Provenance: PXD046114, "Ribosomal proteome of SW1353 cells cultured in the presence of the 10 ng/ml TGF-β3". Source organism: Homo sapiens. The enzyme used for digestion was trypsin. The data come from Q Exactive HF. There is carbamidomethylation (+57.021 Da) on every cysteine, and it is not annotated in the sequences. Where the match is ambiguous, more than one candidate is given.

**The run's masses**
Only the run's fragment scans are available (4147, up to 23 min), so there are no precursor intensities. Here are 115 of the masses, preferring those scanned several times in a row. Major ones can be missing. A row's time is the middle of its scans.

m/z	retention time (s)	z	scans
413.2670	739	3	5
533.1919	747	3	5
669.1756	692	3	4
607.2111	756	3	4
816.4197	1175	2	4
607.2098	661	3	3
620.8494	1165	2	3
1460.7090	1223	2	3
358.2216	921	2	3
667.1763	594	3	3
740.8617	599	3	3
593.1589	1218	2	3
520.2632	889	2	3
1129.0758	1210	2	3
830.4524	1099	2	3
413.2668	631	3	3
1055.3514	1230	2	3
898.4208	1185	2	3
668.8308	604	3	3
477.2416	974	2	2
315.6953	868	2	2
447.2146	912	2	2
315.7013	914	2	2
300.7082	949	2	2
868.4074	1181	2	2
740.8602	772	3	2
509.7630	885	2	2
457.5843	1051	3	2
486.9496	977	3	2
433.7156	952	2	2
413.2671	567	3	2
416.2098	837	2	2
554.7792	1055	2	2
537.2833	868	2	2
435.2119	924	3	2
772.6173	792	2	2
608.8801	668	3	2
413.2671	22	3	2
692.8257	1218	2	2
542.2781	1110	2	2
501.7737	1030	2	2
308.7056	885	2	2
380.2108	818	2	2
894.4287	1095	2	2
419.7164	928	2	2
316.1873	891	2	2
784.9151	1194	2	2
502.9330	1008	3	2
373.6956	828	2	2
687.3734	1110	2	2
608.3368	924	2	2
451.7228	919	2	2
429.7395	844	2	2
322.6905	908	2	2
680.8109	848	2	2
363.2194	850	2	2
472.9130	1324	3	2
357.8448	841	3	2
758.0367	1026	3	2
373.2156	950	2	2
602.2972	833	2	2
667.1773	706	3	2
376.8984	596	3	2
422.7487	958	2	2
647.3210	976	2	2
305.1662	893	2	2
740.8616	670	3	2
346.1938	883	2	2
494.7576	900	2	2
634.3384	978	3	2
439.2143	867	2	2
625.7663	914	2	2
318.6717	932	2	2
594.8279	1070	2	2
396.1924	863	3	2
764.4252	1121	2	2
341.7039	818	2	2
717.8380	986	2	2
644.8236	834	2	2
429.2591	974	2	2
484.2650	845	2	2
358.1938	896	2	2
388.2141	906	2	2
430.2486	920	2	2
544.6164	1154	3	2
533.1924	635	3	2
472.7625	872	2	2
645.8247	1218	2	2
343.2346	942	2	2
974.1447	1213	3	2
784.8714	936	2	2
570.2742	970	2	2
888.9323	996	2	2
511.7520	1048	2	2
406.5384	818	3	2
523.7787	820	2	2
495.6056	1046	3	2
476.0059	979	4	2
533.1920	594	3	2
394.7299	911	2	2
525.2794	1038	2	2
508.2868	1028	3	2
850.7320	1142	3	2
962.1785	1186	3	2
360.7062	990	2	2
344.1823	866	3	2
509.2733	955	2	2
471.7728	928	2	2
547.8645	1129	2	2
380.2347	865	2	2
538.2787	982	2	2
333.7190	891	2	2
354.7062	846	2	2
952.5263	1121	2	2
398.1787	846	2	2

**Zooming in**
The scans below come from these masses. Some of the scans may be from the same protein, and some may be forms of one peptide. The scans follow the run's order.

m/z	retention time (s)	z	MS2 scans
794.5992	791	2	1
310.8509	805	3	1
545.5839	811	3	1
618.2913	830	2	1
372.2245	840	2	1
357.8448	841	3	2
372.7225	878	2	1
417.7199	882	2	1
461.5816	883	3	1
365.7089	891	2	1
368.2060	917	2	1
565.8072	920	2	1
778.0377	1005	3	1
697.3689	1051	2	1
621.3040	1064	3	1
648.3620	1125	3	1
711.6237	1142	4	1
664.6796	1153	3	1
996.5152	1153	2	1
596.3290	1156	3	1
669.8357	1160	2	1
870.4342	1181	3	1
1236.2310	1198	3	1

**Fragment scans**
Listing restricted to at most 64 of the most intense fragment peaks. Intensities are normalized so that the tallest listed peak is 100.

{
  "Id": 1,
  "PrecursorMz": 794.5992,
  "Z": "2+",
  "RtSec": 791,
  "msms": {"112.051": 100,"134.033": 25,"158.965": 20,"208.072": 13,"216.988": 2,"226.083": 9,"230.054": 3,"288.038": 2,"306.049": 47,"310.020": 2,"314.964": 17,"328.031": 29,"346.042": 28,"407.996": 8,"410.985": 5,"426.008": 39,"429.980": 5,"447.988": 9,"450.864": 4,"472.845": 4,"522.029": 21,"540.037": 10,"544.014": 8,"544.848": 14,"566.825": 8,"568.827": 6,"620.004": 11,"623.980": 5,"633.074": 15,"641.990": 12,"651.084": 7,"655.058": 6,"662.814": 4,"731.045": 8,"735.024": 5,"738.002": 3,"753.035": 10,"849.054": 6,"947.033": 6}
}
Annotation: no assignments
Peptide call: unassigned

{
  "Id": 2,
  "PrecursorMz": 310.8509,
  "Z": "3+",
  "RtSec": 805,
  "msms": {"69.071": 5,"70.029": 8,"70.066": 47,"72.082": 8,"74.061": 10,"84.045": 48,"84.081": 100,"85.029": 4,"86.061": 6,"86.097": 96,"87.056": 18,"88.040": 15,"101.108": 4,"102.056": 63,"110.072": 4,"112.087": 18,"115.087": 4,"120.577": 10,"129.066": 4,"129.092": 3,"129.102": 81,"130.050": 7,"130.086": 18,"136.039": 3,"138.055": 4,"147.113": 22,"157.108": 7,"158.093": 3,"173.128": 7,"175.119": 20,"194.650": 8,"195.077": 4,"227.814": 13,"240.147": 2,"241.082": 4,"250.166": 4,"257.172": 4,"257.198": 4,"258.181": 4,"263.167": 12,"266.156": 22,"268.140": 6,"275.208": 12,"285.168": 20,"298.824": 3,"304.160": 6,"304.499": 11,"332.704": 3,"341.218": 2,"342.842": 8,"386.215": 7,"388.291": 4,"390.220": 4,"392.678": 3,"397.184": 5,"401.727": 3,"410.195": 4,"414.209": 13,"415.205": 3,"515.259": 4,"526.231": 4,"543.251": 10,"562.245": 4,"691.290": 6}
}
Annotation:
y1 +K	147.113
y1++	74.061
y2 +K	275.208
y3 +I	388.291
y3++	194.650
b2 +RQ	285.168
b3 +E	414.209
b4 +E	543.251
y1-H2O	129.102
y1-NH3	130.086
y2-H2O	257.198
y2-NH3	258.181
y4-H2O++	250.166
b2-NH3	268.140
b3-NH3	397.184
b4-NH3	526.231
a2	257.172
a3	386.215
a4	515.259
imm. E-H2O	84.045
imm. K-NH3	84.081
imm. L/I	86.097
imm. K	101.108
imm. E	102.056
imm. R-NH3	112.087
Peptide call: RQEEIKK (confidence 0.98)
Protein: Eukaryotic translation initiation factor 3 subunit J (EIF3J, O75822)

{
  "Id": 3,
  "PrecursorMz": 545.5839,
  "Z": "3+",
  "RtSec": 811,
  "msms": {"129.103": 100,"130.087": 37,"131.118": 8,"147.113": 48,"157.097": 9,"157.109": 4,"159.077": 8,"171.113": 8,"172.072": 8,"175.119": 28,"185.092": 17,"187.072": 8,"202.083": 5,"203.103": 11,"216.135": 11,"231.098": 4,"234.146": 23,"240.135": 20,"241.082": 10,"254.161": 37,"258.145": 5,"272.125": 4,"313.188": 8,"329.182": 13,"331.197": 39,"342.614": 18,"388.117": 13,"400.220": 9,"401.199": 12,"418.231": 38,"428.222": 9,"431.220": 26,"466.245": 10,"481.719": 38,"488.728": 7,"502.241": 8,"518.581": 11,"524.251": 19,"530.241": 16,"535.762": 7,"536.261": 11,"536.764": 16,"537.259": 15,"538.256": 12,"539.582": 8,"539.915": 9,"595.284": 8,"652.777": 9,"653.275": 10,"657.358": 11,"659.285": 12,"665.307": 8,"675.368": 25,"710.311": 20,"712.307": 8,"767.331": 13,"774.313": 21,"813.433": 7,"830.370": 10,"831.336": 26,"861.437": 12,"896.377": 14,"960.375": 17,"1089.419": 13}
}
Annotation:
y1 +K	147.113
y2 +S	234.146
y3 +P	331.197
y4 +S	418.231
y6 +EK	675.368
y8 +GE	861.437
y8++	431.220
y9++ +D	488.728
b2 +RP	254.161
b3 +M(+15.99)	401.199
b4 +E	530.241
b5 +E	659.285
b6 +D	774.313
b7 +G	831.336
b8 +E	960.375
b9 +E	1089.419
b11++ +KS	652.777
y1-H2O	129.103
y1-NH3	130.087
y2-H2O	216.135
y3-H2O	313.188
y3-H2O++	157.097
y4-H2O	400.220
y6-H2O	657.358
y6-H2O++	329.182
b4-CH4SO	466.245
b5-CH4SO	595.284
b6-CH4SO	710.311
b7-CH4SO	767.331
b8-CH4SO	896.377
precursor-CH4SO+++	524.251
precursor-H2O+++	539.582
internal GE-CO	159.077
internal SP	185.092
internal GE	187.072
internal EK-H2O	240.135
internal EK	258.145
internal SPS	272.125
precursor-H2O+++ isotope	539.915
b11++ isotope	653.275
Peptide call: RPM(+15.99)EEDGEEKSPSK (confidence 0.99)
Protein: Interleukin enhancer-binding factor 3 (ILF3, Q12906)

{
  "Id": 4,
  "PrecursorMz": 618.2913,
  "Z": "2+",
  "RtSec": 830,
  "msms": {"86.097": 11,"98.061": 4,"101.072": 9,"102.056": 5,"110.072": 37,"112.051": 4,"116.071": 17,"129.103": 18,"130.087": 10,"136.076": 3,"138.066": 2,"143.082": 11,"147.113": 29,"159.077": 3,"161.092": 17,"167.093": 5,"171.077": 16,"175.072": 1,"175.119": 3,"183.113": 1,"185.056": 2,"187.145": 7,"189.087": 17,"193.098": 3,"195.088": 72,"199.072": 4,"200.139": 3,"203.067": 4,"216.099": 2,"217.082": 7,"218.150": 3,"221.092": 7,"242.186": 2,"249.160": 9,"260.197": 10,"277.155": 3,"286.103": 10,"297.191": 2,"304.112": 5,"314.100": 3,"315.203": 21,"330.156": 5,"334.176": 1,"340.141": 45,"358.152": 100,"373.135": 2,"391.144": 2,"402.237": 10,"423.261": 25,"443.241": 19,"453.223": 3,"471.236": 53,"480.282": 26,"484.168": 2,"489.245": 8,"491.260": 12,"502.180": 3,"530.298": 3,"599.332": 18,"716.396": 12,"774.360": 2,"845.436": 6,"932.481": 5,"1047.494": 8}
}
Annotation:
y1 +K	147.113
y2 +A	218.150
y3 +P	315.203
y4 +S	402.237
y5 +Q	530.298
y7 +VS	716.396
y8 +E	845.436
y9 +S	932.481
y10 +D	1047.494
b2 +ST	189.087
b3 +D	304.112
b4 +S	391.144
y1-H2O	129.103
y1-NH3	130.087
y2-H2O	200.139
y3-H2O	297.191
b2-H2O	171.077
b3-H2O	286.103
b4-H2O	373.135
b5-H2O	502.180
a2	161.092
imm. Q	101.072
imm. E	102.056
Peptide call: STDSEVSQSPAK (confidence 0.99)
Protein: CCR4-NOT transcription complex subunit 3 (CNOT3, O75175)

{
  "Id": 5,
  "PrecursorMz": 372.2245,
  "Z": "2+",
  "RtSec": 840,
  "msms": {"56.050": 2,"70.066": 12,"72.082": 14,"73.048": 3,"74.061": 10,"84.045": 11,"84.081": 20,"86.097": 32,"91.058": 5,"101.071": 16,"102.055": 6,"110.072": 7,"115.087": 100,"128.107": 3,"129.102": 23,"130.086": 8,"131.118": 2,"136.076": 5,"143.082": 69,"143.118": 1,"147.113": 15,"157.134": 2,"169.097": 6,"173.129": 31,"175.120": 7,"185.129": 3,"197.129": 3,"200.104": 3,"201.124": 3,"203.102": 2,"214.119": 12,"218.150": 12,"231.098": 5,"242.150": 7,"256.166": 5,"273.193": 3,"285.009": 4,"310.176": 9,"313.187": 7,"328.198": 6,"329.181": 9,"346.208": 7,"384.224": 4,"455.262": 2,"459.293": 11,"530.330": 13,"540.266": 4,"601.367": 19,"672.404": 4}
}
Annotation:
y1 +K	147.113
y2 +A	218.150
y3 +Q	346.208
y4 +L	459.293
y5 +A	530.330
y6 +A	601.367
y7 +A	672.404
b2 +AA	143.082
b3 +A	214.119
y1-H2O	129.102
y1-NH3	130.086
y2-NH3	201.124
y3-H2O	328.198
y3-NH3	329.181
a2	115.087
internal AL-CO	157.134
internal AL	185.129
internal QA	200.104
internal LQ	242.150
internal AAL	256.166
internal ALQ	313.187
internal AALQ	384.224
imm. Q-NH3	84.045
imm. K-NH3	84.081
imm. L/I	86.097
imm. Q	101.071
Peptide call: AAAALQAK (confidence 0.99)
Protein: Large ribosomal subunit protein uL4 (RPL4, P36578)

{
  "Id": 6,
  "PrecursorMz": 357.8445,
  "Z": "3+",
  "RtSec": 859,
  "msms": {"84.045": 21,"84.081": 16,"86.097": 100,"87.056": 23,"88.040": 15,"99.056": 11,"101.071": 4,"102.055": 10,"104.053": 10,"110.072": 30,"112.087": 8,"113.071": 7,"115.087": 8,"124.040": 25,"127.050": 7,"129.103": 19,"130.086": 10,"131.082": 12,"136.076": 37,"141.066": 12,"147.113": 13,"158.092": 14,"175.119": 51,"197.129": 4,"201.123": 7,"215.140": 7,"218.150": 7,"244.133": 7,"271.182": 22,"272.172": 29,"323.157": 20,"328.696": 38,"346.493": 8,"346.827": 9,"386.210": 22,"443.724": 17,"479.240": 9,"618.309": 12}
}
Annotation:
y1 +R	175.119
y2 +P	272.172
y4++ +RI	271.182
y5++ +D	328.696
y6++ +D	386.210
y7++ +D	443.724
y8++ +A	479.240
a1	87.056
a2	158.092
imm. L/I	86.097
imm. D	88.040
imm. R-NH3	112.087
Peptide call: NADDDRIPR (confidence 0.99)
Protein: Eukaryotic translation initiation factor 3 subunit A (EIF3A, Q14152)

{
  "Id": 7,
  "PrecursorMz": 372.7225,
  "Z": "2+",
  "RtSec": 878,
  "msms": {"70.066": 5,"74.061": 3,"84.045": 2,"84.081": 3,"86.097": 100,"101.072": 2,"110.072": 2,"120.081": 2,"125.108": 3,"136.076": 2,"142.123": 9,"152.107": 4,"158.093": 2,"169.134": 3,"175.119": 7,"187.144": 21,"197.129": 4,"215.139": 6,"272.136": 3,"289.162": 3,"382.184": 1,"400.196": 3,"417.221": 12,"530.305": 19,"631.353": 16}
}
Annotation:
y1 +R	175.119
y5	530.305
y6 +T	631.353
b2 +LT	215.139
y1-NH3	158.093
b2-H2O	197.129
a2	187.144
imm. T	74.061
imm. Q-NH3	84.045
imm. L/I	86.097
imm. Q	101.072
Peptide call: LTQGIGR (confidence 0.90)
Protein: E3 ubiquitin-protein ligase HUWE1 (HUWE1, Q7Z6Z7)

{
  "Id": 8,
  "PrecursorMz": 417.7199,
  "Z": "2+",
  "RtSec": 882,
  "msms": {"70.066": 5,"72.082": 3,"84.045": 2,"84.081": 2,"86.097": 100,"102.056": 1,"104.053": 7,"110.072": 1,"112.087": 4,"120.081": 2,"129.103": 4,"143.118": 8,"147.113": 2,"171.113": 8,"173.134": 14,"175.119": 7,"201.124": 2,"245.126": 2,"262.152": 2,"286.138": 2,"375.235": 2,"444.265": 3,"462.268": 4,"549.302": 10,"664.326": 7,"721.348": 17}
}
Annotation:
y1 +R	175.119
y2 +S	262.152
y3 +L	375.235
y4 +S	462.268
y5 +S	549.302
y6 +D	664.326
y7 +G	721.348
b2 +LG	171.113
b3 +D	286.138
y2-NH3	245.126
a2	143.118
internal SL	201.124
imm. L/I	86.097
imm. R-NH3	112.087
Peptide call: LGDSSLSR (confidence 0.99)
Protein: Eukaryotic translation initiation factor 3 subunit A (EIF3A, Q14152)

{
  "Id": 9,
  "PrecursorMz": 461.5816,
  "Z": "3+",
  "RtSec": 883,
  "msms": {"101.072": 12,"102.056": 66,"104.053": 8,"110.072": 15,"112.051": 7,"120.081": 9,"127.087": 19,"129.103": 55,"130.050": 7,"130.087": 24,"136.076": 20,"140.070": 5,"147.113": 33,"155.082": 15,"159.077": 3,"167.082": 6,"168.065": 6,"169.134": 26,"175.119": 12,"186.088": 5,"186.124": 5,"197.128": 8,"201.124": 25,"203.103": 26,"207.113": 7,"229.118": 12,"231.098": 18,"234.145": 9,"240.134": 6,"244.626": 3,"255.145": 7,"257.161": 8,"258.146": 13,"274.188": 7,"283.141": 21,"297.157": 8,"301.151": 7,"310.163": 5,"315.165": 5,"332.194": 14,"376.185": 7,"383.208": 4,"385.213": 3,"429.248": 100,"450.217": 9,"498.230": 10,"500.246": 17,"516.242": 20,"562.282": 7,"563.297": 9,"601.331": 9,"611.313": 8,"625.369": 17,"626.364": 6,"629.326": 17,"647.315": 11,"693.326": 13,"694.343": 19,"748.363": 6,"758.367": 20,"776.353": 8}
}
Annotation:
y1 +K	147.113
y3 +GQ	332.194
y4 +P	429.248
y6 +PV	625.369
b2 +KG	186.124
b5 +QDS	516.242
b6 +I	629.326
b6++	315.165
b7 +E	758.367
y1-H2O	129.103
y1-NH3	130.087
y2-H2O	257.161
y2-NH3	258.146
b3-NH3	297.157
b5-H2O	498.230
b6-H2O	611.313
a6	601.331
internal PGQ	283.141
imm. Q	101.072
imm. E	102.056
Peptide call: KGQDSIEPVPGQK (confidence 0.99)
Protein: Translation initiation factor eIF2B subunit gamma (EIF2B3, Q9NR50)

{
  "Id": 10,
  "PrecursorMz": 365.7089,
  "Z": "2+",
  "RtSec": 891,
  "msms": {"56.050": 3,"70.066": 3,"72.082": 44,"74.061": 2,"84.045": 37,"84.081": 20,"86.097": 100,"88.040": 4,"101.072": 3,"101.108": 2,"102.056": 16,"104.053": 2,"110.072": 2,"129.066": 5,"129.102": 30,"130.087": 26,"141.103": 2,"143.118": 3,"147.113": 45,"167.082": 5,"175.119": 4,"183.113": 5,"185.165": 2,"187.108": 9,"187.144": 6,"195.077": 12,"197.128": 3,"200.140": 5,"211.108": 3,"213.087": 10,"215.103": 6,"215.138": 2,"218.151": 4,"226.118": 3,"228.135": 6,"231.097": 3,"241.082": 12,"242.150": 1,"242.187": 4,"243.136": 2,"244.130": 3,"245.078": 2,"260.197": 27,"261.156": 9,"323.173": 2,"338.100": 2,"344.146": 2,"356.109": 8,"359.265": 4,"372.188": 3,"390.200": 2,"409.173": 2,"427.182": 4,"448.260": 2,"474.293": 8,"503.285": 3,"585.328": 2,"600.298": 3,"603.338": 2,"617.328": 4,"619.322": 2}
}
Annotation:
y1 +K	147.113
y2 +A	218.151
y5 +GEV	503.285
y6 +N	617.328
b2 +LN	228.135
y1-H2O	129.102
y1-NH3	130.087
y6-NH3	600.298
b2-NH3	211.108
a2	200.140
imm. V	72.082
imm. E-H2O	84.045
imm. K-NH3	84.081
imm. L/I	86.097
imm. K	101.108
imm. E	102.056
Peptide call: LNGEVAK (confidence 0.50); else something else (confidence 0.50)
Protein: Isoform 2 of Voltage-gated potassium channel KCNC1 (KCNC1, P48547-2), if the peptide is right

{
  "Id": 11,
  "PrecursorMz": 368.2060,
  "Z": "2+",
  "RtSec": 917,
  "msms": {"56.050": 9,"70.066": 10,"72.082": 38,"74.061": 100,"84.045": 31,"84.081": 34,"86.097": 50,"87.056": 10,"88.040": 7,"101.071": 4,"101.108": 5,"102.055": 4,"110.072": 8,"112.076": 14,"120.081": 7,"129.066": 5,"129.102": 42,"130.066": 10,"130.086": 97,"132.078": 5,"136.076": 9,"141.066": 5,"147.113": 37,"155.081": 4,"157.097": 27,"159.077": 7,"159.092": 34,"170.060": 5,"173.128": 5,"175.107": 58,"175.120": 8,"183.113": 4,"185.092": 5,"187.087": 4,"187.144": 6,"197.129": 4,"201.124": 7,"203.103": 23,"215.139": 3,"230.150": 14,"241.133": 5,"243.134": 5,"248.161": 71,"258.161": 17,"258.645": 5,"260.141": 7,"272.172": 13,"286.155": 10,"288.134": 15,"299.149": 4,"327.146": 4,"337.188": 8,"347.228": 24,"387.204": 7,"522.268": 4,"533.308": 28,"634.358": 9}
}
Annotation: no assignments
Peptide call: unidentified

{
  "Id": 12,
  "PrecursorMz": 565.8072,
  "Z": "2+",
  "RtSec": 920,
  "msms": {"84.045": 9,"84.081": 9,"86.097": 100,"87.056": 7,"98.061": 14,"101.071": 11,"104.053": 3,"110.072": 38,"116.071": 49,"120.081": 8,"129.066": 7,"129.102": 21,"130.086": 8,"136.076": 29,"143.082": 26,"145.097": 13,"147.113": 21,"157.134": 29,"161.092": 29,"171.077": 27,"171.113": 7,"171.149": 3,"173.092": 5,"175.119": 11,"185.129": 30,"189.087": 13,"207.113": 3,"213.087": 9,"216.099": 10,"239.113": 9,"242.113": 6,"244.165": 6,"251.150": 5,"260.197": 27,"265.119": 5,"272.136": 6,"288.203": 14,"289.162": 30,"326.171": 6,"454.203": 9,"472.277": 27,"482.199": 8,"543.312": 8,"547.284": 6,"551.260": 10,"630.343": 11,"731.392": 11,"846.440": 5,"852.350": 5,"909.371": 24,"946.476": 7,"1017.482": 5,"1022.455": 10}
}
Annotation:
y1 +K	147.113
y2 +L	260.197
y4 +PD	472.277
y5 +A	543.312
y6 +S	630.343
y7 +T	731.392
y9 +TN	946.476
b2 +LA	185.129
y1-H2O	129.102
y1-NH3	130.086
a2	157.134
internal PDL	326.171
imm. K-NH3	84.081
imm. L/I	86.097
imm. N	87.056
Peptide call: LATNTSAPDLK (confidence 0.99)
Protein: Microtubule-associated protein 4 (MAP4, P27816)

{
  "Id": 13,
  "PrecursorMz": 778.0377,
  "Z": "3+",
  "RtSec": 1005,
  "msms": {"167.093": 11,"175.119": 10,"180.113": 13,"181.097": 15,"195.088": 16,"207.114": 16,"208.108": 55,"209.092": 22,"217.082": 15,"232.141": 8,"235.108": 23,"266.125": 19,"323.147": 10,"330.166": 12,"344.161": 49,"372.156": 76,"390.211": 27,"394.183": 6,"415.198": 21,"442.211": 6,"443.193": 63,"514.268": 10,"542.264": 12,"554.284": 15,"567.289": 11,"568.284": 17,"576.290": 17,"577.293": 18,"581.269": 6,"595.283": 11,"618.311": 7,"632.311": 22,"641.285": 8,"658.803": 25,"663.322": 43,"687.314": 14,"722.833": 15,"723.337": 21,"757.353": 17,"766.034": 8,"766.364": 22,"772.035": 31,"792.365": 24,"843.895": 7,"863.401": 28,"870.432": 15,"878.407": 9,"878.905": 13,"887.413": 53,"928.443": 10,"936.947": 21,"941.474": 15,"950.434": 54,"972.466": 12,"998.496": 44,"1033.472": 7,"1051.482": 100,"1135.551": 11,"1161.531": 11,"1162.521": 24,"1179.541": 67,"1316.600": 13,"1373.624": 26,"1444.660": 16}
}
Annotation:
y1 +R	175.119
y2 +G	232.141
y4 +GT	390.211
y5 +W	576.290
y6 +S	663.322
y7 +E	792.365
y8 +A	863.401
y9 +S	950.434
y10 +T	1051.482
y11 +Q	1179.541
y12 +H	1316.600
y12++	658.803
y13 +G	1373.624
y13++	687.314
y14 +A	1444.660
y14++	722.833
y16++ +EL	843.895
y17++ +S	887.413
y18++ +V	936.947
y19++ +A	972.466
b17++	878.905
y10-H2O	1033.472
y11-H2O	1161.531
y11-NH3	1162.521
y11-H2O++	581.269
y17-H2O++	878.407
b2-H2O	208.108
b2-NH3	209.092
b3-NH3	372.156
b4-H2O	442.211
b4-NH3	443.193
b5-NH3	542.264
b7-H2O	757.353
b8-H2O	870.432
b9-H2O	941.474
b10-H2O	998.496
b11-H2O	1135.551
b11-H2O++	568.284
b12-H2O++	632.311
precursor-H2O+++	772.035
internal GH-CO	167.093
internal GH	195.088
internal YA-CO	207.114
internal SE	217.082
internal YA	235.108
internal HQ	266.125
internal GHQ	323.147
internal SEL	330.166
internal AGHQ	394.183
y14++ isotope	723.337
Peptide call: QPYAVSELAGHQTSAESWGTGR (confidence 0.99)
Protein: Large ribosomal subunit protein uL4 (RPL4, P36578)

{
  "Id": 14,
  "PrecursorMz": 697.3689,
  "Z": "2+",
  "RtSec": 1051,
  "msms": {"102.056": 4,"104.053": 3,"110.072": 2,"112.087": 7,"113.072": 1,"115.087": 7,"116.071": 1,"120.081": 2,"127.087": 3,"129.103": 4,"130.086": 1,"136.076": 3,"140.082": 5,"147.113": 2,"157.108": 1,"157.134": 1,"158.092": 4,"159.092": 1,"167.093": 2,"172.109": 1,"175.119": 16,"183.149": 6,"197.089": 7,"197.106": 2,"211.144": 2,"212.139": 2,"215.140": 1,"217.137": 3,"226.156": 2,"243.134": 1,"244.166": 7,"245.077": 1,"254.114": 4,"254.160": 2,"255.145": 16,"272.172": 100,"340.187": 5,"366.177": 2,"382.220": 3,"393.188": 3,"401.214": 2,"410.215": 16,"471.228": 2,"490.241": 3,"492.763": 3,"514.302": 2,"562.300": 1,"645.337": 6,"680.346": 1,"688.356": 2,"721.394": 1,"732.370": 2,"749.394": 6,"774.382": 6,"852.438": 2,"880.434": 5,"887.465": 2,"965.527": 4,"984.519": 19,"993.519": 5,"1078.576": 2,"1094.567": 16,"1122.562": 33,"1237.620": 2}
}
Annotation: no assignments
Peptide call: no reliable match

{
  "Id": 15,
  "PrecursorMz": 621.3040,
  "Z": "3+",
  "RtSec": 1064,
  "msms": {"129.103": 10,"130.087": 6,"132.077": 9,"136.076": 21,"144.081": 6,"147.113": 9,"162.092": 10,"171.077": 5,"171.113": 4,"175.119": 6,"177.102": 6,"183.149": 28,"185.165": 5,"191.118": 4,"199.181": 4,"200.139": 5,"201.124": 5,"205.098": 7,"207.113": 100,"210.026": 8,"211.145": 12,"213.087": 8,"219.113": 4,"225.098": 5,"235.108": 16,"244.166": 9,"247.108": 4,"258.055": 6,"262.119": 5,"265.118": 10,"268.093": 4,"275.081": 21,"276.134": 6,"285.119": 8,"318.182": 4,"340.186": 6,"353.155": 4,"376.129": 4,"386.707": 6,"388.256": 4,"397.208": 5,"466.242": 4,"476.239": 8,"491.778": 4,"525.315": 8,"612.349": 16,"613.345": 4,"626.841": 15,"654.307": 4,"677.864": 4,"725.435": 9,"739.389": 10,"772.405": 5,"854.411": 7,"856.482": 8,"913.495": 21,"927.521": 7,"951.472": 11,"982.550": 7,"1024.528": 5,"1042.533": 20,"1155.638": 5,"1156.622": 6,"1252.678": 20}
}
Annotation: no assignments
Peptide call: no confident match

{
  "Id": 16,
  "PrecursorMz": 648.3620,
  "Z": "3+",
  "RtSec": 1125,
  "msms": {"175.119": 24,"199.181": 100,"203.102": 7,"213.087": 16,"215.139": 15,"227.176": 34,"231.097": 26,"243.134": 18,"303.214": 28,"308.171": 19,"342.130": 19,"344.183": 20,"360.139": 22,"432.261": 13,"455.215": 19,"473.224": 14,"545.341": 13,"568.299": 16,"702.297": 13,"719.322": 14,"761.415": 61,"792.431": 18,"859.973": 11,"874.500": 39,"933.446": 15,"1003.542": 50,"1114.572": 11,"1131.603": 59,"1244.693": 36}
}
Annotation:
y1 +R	175.119
y2 +K	303.214
y3 +E	432.261
y4 +I	545.341
y6 +SE	761.415
y7 +I	874.500
y8 +E	1003.542
y9 +Q	1131.603
y10 +L	1244.693
b2 +LL	227.176
y9-NH3	1114.572
b5-H2O	568.299
a2	199.181
internal ET-CO	203.102
internal ET-H2O	213.087
internal LE-CO	215.139
internal ET	231.097
internal LE	243.134
internal ETE-H2O	342.130
internal LET	344.183
internal ETE	360.139
internal LETE	473.224
Peptide call: LLETELLQEISEIEKR (confidence 0.99)
Protein: E3 ubiquitin-protein ligase DTX3L (DTX3L, Q8TDB6)

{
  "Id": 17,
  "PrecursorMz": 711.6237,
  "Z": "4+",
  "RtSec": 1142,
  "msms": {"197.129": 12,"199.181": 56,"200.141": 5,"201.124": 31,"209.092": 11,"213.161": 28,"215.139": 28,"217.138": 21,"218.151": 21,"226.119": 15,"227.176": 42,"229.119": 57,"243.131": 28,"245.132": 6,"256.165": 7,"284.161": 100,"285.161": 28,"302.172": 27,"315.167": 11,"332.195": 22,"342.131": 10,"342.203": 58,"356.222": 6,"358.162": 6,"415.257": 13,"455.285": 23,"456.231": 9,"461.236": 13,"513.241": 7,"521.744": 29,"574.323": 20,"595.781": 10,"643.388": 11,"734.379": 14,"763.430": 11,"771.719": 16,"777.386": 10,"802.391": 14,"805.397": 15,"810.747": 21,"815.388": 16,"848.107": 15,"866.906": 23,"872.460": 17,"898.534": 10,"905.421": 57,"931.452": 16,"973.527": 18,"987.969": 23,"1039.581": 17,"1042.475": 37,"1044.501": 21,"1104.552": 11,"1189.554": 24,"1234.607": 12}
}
Annotation:
y2 +AK	218.151
y3 +N	332.195
y4 +E	461.236
y5 +I	574.323
y8 +TDD	905.421
y9 +H	1042.475
y9++	521.744
y10 +F	1189.554
y14++	802.391
y15++ +E	866.906
y17++ +NK	987.969
y18++ +I	1044.501
y19+++ +L	734.379
y20+++ +E	777.386
y22+++ +LV	848.107
b3 +STI	302.172
b4 +L	415.257
y2-H2O	200.141
y2-NH3	201.124
y3-NH3	315.167
b3-H2O	284.161
internal TI-H2O	197.129
internal IL-CO	199.181
internal LV	213.161
internal TI	215.139
internal IL	227.176
internal VE	229.119
internal LVE	342.203
internal DIE	358.162
internal ILVE	455.285
Peptide call: STILVELINKEETALFHTDDIENAK (confidence 0.99)
Protein: Tyrosine-protein phosphatase non-receptor type 14 (PTPN14, Q15678)

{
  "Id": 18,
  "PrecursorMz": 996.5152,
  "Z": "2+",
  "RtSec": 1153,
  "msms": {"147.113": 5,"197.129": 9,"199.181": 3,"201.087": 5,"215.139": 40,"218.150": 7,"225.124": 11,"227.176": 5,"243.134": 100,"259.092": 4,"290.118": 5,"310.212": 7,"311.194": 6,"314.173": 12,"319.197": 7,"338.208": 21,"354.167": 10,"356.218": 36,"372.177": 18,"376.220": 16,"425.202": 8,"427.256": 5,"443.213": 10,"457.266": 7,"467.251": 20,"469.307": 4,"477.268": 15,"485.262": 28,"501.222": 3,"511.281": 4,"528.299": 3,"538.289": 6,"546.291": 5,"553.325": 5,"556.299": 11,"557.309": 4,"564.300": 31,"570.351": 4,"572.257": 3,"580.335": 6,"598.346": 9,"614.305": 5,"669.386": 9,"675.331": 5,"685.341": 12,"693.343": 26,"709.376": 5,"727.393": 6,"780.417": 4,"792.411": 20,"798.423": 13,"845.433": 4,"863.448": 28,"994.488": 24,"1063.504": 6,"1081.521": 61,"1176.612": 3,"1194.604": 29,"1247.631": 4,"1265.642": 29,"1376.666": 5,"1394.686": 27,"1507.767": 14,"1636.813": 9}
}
Annotation:
y1 +K	147.113
y2 +A	218.150
y3 +T	319.197
y4 +G	376.220
y5 +T	477.268
y6 +S	564.300
y7 +E	693.343
y8 +V	792.411
y9 +A	863.448
y10 +M	994.488
y11 +S	1081.521
y12 +L	1194.604
y13 +A	1265.642
y14 +E	1394.686
y15 +L	1507.767
y16 +E	1636.813
b2 +EL	243.134
b3 +L	356.218
b4 +E	485.262
b5 +L	598.346
b6 +E	727.393
b7 +A	798.423
y6-H2O	546.291
y7-H2O	675.331
y9-H2O	845.433
y11-H2O	1063.504
y13-H2O	1247.631
y14-H2O	1376.666
b2-H2O	225.124
b3-H2O	338.208
b4-H2O	467.251
b5-H2O	580.335
b6-H2O	709.376
b7-H2O	780.417
a2	215.139
a4	457.266
a5	570.351
internal LL-CO	199.181
internal EA	201.087
internal LL	227.176
internal SMA	290.118
internal LEA	314.173
internal ELE-H2O	354.167
internal ELE	372.177
internal LEAL	427.256
internal ELEA	443.213
Peptide call: ELLELEALSMAVESTGTAK (confidence 0.99)
Protein: Major vault protein (MVP, Q14764)

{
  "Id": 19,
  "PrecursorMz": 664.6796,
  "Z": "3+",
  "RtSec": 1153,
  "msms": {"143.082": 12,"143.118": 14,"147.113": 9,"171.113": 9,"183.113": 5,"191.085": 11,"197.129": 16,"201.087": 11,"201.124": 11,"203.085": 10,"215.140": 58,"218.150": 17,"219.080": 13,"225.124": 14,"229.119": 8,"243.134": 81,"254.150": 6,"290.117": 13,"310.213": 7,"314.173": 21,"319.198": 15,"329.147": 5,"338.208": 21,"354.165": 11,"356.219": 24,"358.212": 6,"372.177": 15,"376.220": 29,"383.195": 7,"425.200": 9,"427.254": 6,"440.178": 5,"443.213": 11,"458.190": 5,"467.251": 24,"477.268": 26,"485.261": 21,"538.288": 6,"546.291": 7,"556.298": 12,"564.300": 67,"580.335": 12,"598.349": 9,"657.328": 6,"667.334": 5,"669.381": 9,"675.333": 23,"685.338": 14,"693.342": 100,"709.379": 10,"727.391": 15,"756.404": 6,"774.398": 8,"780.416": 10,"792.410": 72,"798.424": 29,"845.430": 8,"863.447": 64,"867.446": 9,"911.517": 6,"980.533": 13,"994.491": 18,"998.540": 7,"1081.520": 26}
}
The same neutral mass as scan 18, in a different charge state and at about the same time. Recurring here: that scan's y4, y5, y6, y7, y8, y9, y10 and y11.
Annotation:
y1 +K	147.113
y2 +A	218.150
y3 +T	319.198
y4 +G	376.220
y5 +T	477.268
y6 +S	564.300
y7 +E	693.342
y8 +V	792.410
y9 +A	863.447
y10 +M	994.491
y11 +S	1081.520
b2 +EL	243.134
b3 +L	356.219
b4 +E	485.261
b5 +L	598.349
b6 +E	727.391
b7 +A	798.424
b8 +L	911.517
b9 +S	998.540
y2-NH3	201.124
y4-H2O	358.212
y6-H2O	546.291
y7-H2O	675.333
y8-H2O	774.398
y9-H2O	845.430
b2-H2O	225.124
b3-H2O	338.208
b4-H2O	467.251
b5-H2O	580.335
b6-H2O	709.379
b7-H2O	780.416
b9-H2O	980.533
a2	215.140
internal AV-CO	143.118
internal AV	171.113
internal SM-CO	191.085
internal EA	201.087
internal MA	203.085
internal SM	219.080
internal VE	229.119
internal SMA	290.117
internal LEA	314.173
internal ELE-H2O	354.165
internal ELE	372.177
internal LEAL	427.254
internal ELEA	443.213
Peptide call: ELLELEALSMAVESTGTAK (confidence 0.99)
Protein: Major vault protein (MVP, Q14764)

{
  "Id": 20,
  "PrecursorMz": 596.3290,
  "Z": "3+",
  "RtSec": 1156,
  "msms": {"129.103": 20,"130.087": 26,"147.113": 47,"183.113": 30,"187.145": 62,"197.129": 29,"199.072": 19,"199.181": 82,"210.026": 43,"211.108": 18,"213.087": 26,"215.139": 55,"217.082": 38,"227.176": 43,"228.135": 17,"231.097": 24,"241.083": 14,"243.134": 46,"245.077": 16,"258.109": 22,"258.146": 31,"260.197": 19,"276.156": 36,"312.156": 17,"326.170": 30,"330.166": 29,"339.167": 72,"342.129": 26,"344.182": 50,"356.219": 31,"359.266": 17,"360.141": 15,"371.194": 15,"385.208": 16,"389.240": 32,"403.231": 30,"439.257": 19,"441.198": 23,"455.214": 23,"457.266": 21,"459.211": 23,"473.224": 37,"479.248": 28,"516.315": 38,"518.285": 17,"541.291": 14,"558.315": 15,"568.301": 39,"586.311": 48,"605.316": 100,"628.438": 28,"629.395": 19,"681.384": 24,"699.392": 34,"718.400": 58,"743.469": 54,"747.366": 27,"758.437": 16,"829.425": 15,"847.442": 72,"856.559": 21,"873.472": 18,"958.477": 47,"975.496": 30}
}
Relative to scan 16, the neutral mass is about 156.10 Da lighter. Shared peaks include scan 16's b2. Shifted by that mass: that scan's y2 to 147.113 (y1 here), y3 to 276.156 (y2 here), y4 to 389.240 (y3 here), y6 to 605.316 (y5 here), y7 to 718.400 (y6 here).
Annotation:
y1 +K	147.113
y2 +E	276.156
y3 +I	389.240
y4 +E	518.285
y5 +S	605.316
y6 +I	718.400
y7 +E	847.442
y8 +Q	975.496
b2 +LL	227.176
b3 +E	356.219
b4 +T	457.266
b5 +E	586.311
b6 +L	699.392
y1-H2O	129.103
y1-NH3	130.087
y2-H2O	258.146
y7-H2O	829.425
y8-NH3	958.477
y8-H2O++	479.248
b4-H2O	439.257
b5-H2O	568.301
b6-H2O	681.384
a2	199.181
a5	558.315
internal SE-H2O	199.072
internal ET-H2O	213.087
internal LE-CO	215.139
internal SE	217.082
internal ET	231.097
internal LE	243.134
internal QE	258.109
internal EIS-H2O	312.156
internal LET-H2O	326.170
internal EIS	330.166
internal ETE-H2O	342.129
internal LET	344.182
internal ETE	360.141
internal LQE	371.194
internal EISE	459.211
internal LETE	473.224
Peptide call: LLETELLQEISEIEK (confidence 0.99)
Protein: E3 ubiquitin-protein ligase DTX3L (DTX3L, Q8TDB6)

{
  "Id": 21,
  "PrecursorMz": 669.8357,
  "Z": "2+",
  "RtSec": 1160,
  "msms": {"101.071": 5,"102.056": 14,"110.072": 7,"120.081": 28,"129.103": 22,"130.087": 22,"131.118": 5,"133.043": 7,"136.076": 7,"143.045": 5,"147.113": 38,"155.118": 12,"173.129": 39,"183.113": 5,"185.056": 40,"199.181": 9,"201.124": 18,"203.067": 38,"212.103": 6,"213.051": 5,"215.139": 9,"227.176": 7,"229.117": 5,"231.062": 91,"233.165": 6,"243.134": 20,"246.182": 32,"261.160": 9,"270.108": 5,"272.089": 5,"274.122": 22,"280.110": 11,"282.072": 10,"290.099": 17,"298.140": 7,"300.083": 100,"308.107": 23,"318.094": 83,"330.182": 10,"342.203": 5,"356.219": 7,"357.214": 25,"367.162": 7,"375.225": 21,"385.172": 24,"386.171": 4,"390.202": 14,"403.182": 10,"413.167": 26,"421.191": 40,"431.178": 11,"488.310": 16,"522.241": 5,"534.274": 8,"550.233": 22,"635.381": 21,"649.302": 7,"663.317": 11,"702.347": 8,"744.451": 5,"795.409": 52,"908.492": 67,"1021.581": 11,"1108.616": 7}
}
Annotation:
y1 +K	147.113
y2 +V	246.182
y3 +E	375.225
y4 +L	488.310
y5 +F	635.381
y6 +C	795.409
y7 +L	908.492
y8 +I	1021.581
y9 +S	1108.616
b2 +DD	231.062
b3 +S	318.094
b4 +I	431.178
y1-H2O	129.103
y1-NH3	130.087
y3-H2O	357.214
b2-H2O	213.051
b3-H2O	300.083
b4-H2O	413.167
a2	203.067
a3	290.099
a4	403.182
internal SI-CO	173.129
internal SI-H2O	183.113
internal IL-CO	199.181
internal SI	201.124
internal LE-CO	215.139
internal IL	227.176
internal EV	229.117
internal FL-CO	233.165
internal LE	243.134
internal FL	261.160
internal LC	274.122
internal CF-CO	280.110
internal CF	308.107
internal LEV	342.203
internal FLE	390.202
internal LCF	421.191
internal ILCF	534.274
internal CFLE	550.233
imm. E	102.056
imm. F	120.081
imm. C(cam)	133.043
Peptide call: DDSILCFLEVK (confidence 0.99)
Protein: Protein mono-ADP-ribosyltransferase PARP4 (PARP4, Q9UKK3)

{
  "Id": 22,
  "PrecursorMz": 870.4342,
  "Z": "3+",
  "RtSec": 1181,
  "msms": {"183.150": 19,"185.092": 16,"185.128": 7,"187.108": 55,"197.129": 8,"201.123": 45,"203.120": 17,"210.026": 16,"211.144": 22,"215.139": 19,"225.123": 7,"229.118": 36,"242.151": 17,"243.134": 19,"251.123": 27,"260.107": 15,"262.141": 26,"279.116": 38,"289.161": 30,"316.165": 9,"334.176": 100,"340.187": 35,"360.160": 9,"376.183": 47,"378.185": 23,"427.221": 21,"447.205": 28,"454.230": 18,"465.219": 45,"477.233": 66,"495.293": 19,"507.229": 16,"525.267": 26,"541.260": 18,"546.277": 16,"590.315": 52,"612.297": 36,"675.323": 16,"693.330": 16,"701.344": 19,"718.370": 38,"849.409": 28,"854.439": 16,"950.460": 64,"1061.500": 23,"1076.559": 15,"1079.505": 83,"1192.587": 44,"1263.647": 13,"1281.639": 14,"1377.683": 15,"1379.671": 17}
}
Annotation:
y2 +DK	262.141
y3 +N	376.183
y4 +T	477.233
y5 +L	590.315
y6 +Q	718.370
y7 +M	849.409
y8 +T	950.460
y9 +E	1079.505
y10 +I	1192.587
y12 +NA	1377.683
b2 +SV	187.108
b3 +F	334.176
b4 +M	465.219
b6 +VE	693.330
y6-NH3	701.344
y9-H2O	1061.500
b3-H2O	316.165
b4-H2O	447.205
b5-H2O	546.277
b6-H2O	675.323
internal PL-CO	183.150
internal SP	185.092
internal AI	185.128
internal LT-H2O	197.129
internal IS	201.123
internal PL	211.144
internal LT	215.139
internal EI-H2O	225.123
internal VE	229.118
internal QL	242.151
internal EI	243.134
internal FM-CO	251.123
internal MQ	260.107
internal FM	279.116
internal PLE	340.187
internal MVE	360.160
internal VFM	378.185
internal EISP	427.221
internal PLEN	454.230
internal FMVE	507.229
internal PLENA	525.267
Peptide call: SVFMVEISPLENAIETMQLTNDK (confidence 0.99)
Protein: Dedicator of cytokinesis protein 1 (DOCK1, Q14185)

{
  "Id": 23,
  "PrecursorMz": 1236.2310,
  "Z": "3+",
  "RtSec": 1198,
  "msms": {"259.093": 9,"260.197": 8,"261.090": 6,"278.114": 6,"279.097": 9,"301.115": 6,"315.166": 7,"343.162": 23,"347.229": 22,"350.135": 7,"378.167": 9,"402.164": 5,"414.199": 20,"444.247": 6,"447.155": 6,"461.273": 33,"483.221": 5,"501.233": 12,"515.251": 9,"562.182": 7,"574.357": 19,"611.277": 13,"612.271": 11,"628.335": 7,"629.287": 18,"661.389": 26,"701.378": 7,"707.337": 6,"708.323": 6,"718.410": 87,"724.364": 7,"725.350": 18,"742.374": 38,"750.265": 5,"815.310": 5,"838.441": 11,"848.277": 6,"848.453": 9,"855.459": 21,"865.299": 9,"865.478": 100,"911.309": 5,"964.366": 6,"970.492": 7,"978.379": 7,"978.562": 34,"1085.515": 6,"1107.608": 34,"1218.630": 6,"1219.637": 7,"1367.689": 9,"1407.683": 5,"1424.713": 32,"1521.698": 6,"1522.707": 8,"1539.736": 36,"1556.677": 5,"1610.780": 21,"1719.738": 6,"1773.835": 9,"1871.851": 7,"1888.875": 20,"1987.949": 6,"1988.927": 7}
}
Annotation:
y2 +LK	260.197
y3 +S	347.229
y4 +N	461.273
y5 +L	574.357
y6 +S	661.389
y7 +G	718.410
y8 +F	865.478
y9 +I	978.562
y10 +E	1107.608
y12 +ME	1367.689
y13 +G	1424.713
y14 +D	1539.736
y15 +A	1610.780
y16 +Y	1773.835
y17 +D	1888.875
y18 +V	1987.949
b3 +NID	343.162
b4 +A	414.199
b5 +S	501.233
b6 +Q	629.287
b7 +L	742.374
b8 +L	855.459
b9 +D	970.492
b10 +D	1085.515
b15	1556.677
b16 +Y	1719.738
y4-NH3	444.247
y7-NH3	701.378
y8-NH3	848.453
y11-H2O	1218.630
y13-NH3	1407.683
y14-NH3	1522.707
y17-NH3	1871.851
b5-H2O	483.221
b6-H2O	611.277
b7-H2O	724.364
b7-NH3	725.350
b8-NH3	838.441
a3	315.166
internal EE	259.093
internal ME	261.090
internal NY	278.114
internal DY	279.097
internal NGE	301.115
internal DYA	350.135
internal YVD	378.167
internal DASQ	402.164
internal GMEE	447.155
y11-H2O isotope	1219.637
Peptide call: NIDASQLLDDGNGENYVDYADGMEEIFGSLNSLK (confidence 0.99)
Protein: Collagen alpha-1(V) chain (COL5A1, P20908)

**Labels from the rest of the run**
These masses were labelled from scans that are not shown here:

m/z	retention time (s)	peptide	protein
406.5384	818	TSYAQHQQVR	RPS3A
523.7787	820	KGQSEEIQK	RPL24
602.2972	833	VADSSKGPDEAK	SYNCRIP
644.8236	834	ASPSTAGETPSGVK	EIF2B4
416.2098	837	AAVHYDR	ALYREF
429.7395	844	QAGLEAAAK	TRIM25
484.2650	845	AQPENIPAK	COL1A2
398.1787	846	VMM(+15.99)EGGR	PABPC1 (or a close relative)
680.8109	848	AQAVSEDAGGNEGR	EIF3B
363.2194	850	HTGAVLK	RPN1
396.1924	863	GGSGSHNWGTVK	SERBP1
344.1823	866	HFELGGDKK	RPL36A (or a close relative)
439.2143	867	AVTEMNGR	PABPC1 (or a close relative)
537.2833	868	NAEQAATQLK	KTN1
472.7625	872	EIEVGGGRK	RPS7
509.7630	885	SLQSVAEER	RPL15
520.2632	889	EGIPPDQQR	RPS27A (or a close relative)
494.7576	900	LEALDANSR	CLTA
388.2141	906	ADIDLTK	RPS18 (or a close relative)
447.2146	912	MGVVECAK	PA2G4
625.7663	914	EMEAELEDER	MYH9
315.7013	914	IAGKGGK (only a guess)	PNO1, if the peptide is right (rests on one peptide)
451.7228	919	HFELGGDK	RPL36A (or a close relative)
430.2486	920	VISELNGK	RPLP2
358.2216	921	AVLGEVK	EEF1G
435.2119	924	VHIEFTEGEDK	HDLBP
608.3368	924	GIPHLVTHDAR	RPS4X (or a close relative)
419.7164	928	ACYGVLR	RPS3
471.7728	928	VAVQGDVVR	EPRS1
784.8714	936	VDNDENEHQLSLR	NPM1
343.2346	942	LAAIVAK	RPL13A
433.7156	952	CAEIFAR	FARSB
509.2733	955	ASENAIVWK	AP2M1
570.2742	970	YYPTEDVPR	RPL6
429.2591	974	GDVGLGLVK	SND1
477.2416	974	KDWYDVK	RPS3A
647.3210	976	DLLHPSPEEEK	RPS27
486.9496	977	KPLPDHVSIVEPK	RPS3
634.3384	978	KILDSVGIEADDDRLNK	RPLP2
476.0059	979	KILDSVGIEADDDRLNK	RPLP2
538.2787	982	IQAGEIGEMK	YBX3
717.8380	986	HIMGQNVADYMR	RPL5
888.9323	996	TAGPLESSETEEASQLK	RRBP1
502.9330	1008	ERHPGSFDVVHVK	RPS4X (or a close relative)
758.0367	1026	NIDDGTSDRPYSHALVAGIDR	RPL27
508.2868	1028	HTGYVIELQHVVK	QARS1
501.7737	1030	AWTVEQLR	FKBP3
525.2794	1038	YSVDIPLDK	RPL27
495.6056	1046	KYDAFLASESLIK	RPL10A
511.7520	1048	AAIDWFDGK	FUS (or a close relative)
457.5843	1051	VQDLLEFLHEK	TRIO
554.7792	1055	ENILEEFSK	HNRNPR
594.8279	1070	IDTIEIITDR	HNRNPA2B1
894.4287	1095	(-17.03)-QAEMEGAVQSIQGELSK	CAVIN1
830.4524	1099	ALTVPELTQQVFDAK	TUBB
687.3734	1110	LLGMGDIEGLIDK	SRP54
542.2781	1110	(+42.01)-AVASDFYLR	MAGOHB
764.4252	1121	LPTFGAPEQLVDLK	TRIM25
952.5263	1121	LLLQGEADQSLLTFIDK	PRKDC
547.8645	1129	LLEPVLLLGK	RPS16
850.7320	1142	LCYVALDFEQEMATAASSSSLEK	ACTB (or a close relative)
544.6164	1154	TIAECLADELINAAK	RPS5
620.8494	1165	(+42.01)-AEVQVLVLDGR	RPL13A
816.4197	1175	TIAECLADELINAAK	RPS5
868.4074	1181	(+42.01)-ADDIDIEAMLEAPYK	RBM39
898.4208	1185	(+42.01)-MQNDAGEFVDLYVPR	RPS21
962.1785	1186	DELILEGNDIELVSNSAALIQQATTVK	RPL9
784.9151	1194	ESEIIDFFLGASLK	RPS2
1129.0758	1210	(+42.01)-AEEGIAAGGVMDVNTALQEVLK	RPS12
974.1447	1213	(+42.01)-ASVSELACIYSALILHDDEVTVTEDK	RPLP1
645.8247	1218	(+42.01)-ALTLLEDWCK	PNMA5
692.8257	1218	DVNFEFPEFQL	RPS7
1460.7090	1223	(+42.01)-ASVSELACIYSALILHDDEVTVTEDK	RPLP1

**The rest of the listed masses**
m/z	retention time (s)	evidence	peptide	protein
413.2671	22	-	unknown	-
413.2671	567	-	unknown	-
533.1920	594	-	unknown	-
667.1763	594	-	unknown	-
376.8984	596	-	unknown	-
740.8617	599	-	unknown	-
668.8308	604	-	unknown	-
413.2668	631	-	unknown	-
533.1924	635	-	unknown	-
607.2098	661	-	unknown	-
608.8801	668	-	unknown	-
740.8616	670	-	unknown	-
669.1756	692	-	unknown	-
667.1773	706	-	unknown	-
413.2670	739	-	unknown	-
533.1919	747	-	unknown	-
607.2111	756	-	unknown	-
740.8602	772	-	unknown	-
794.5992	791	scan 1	unknown	-
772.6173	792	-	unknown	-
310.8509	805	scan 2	RQEEIKK	EIF3J
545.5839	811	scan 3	RPM(+15.99)EEDGEEKSPSK	ILF3
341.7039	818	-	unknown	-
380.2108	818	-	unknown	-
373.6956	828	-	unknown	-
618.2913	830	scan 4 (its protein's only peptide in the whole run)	STDSEVSQSPAK	CNOT3 (rests on one peptide)
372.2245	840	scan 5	AAAALQAK	RPL4
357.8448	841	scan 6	NADDDRIPR	EIF3A
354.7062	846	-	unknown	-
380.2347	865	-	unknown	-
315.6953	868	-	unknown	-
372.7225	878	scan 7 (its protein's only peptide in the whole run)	LTQGIGR	HUWE1 (rests on one peptide)
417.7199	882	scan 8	LGDSSLSR	EIF3A
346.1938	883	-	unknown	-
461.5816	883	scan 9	KGQDSIEPVPGQK	EIF2B3
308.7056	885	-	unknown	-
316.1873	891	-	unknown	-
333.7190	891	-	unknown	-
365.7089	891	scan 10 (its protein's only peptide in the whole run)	LNGEVAK (uncertain)	KCNC1, if the peptide is right (rests on one peptide)
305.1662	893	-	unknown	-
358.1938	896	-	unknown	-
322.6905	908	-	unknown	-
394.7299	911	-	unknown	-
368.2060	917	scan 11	unknown	-
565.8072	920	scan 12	LATNTSAPDLK	MAP4
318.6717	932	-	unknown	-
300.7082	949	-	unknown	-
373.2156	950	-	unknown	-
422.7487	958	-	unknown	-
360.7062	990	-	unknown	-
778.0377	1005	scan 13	QPYAVSELAGHQTSAESWGTGR	RPL4
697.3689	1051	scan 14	unknown	-
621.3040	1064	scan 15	unknown	-
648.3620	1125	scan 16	LLETELLQEISEIEKR	DTX3L
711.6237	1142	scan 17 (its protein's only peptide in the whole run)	STILVELINKEETALFHTDDIENAK	PTPN14 (rests on one peptide)
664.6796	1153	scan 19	ELLELEALSMAVESTGTAK	MVP
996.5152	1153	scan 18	ELLELEALSMAVESTGTAK	MVP
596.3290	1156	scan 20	LLETELLQEISEIEK	DTX3L
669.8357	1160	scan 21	DDSILCFLEVK	PARP4
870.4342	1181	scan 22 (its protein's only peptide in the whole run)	SVFMVEISPLENAIETMQLTNDK	DOCK1 (rests on one peptide)
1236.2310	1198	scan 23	NIDASQLLDDGNGENYVDYADGMEEIFGSLNSLK	COL5A1
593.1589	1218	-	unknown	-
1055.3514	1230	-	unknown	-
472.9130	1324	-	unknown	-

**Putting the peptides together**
- Scans 5 and 13: 2 peptides of Large ribosomal subunit protein uL4 (RPL4, P36578). These scans cover residues 50-71 and 357-364 of its 427 residues.
- Scans 6 and 8: 2 peptides of Eukaryotic translation initiation factor 3 subunit A (EIF3A, Q14152). These scans cover residues 878-885 and 1122-1130 of its 1382 residues.
- Scans 16 and 20: 2 peptides of E3 ubiquitin-protein ligase DTX3L (DTX3L, Q8TDB6). These scans cover residues 387-402 of its 740 residues.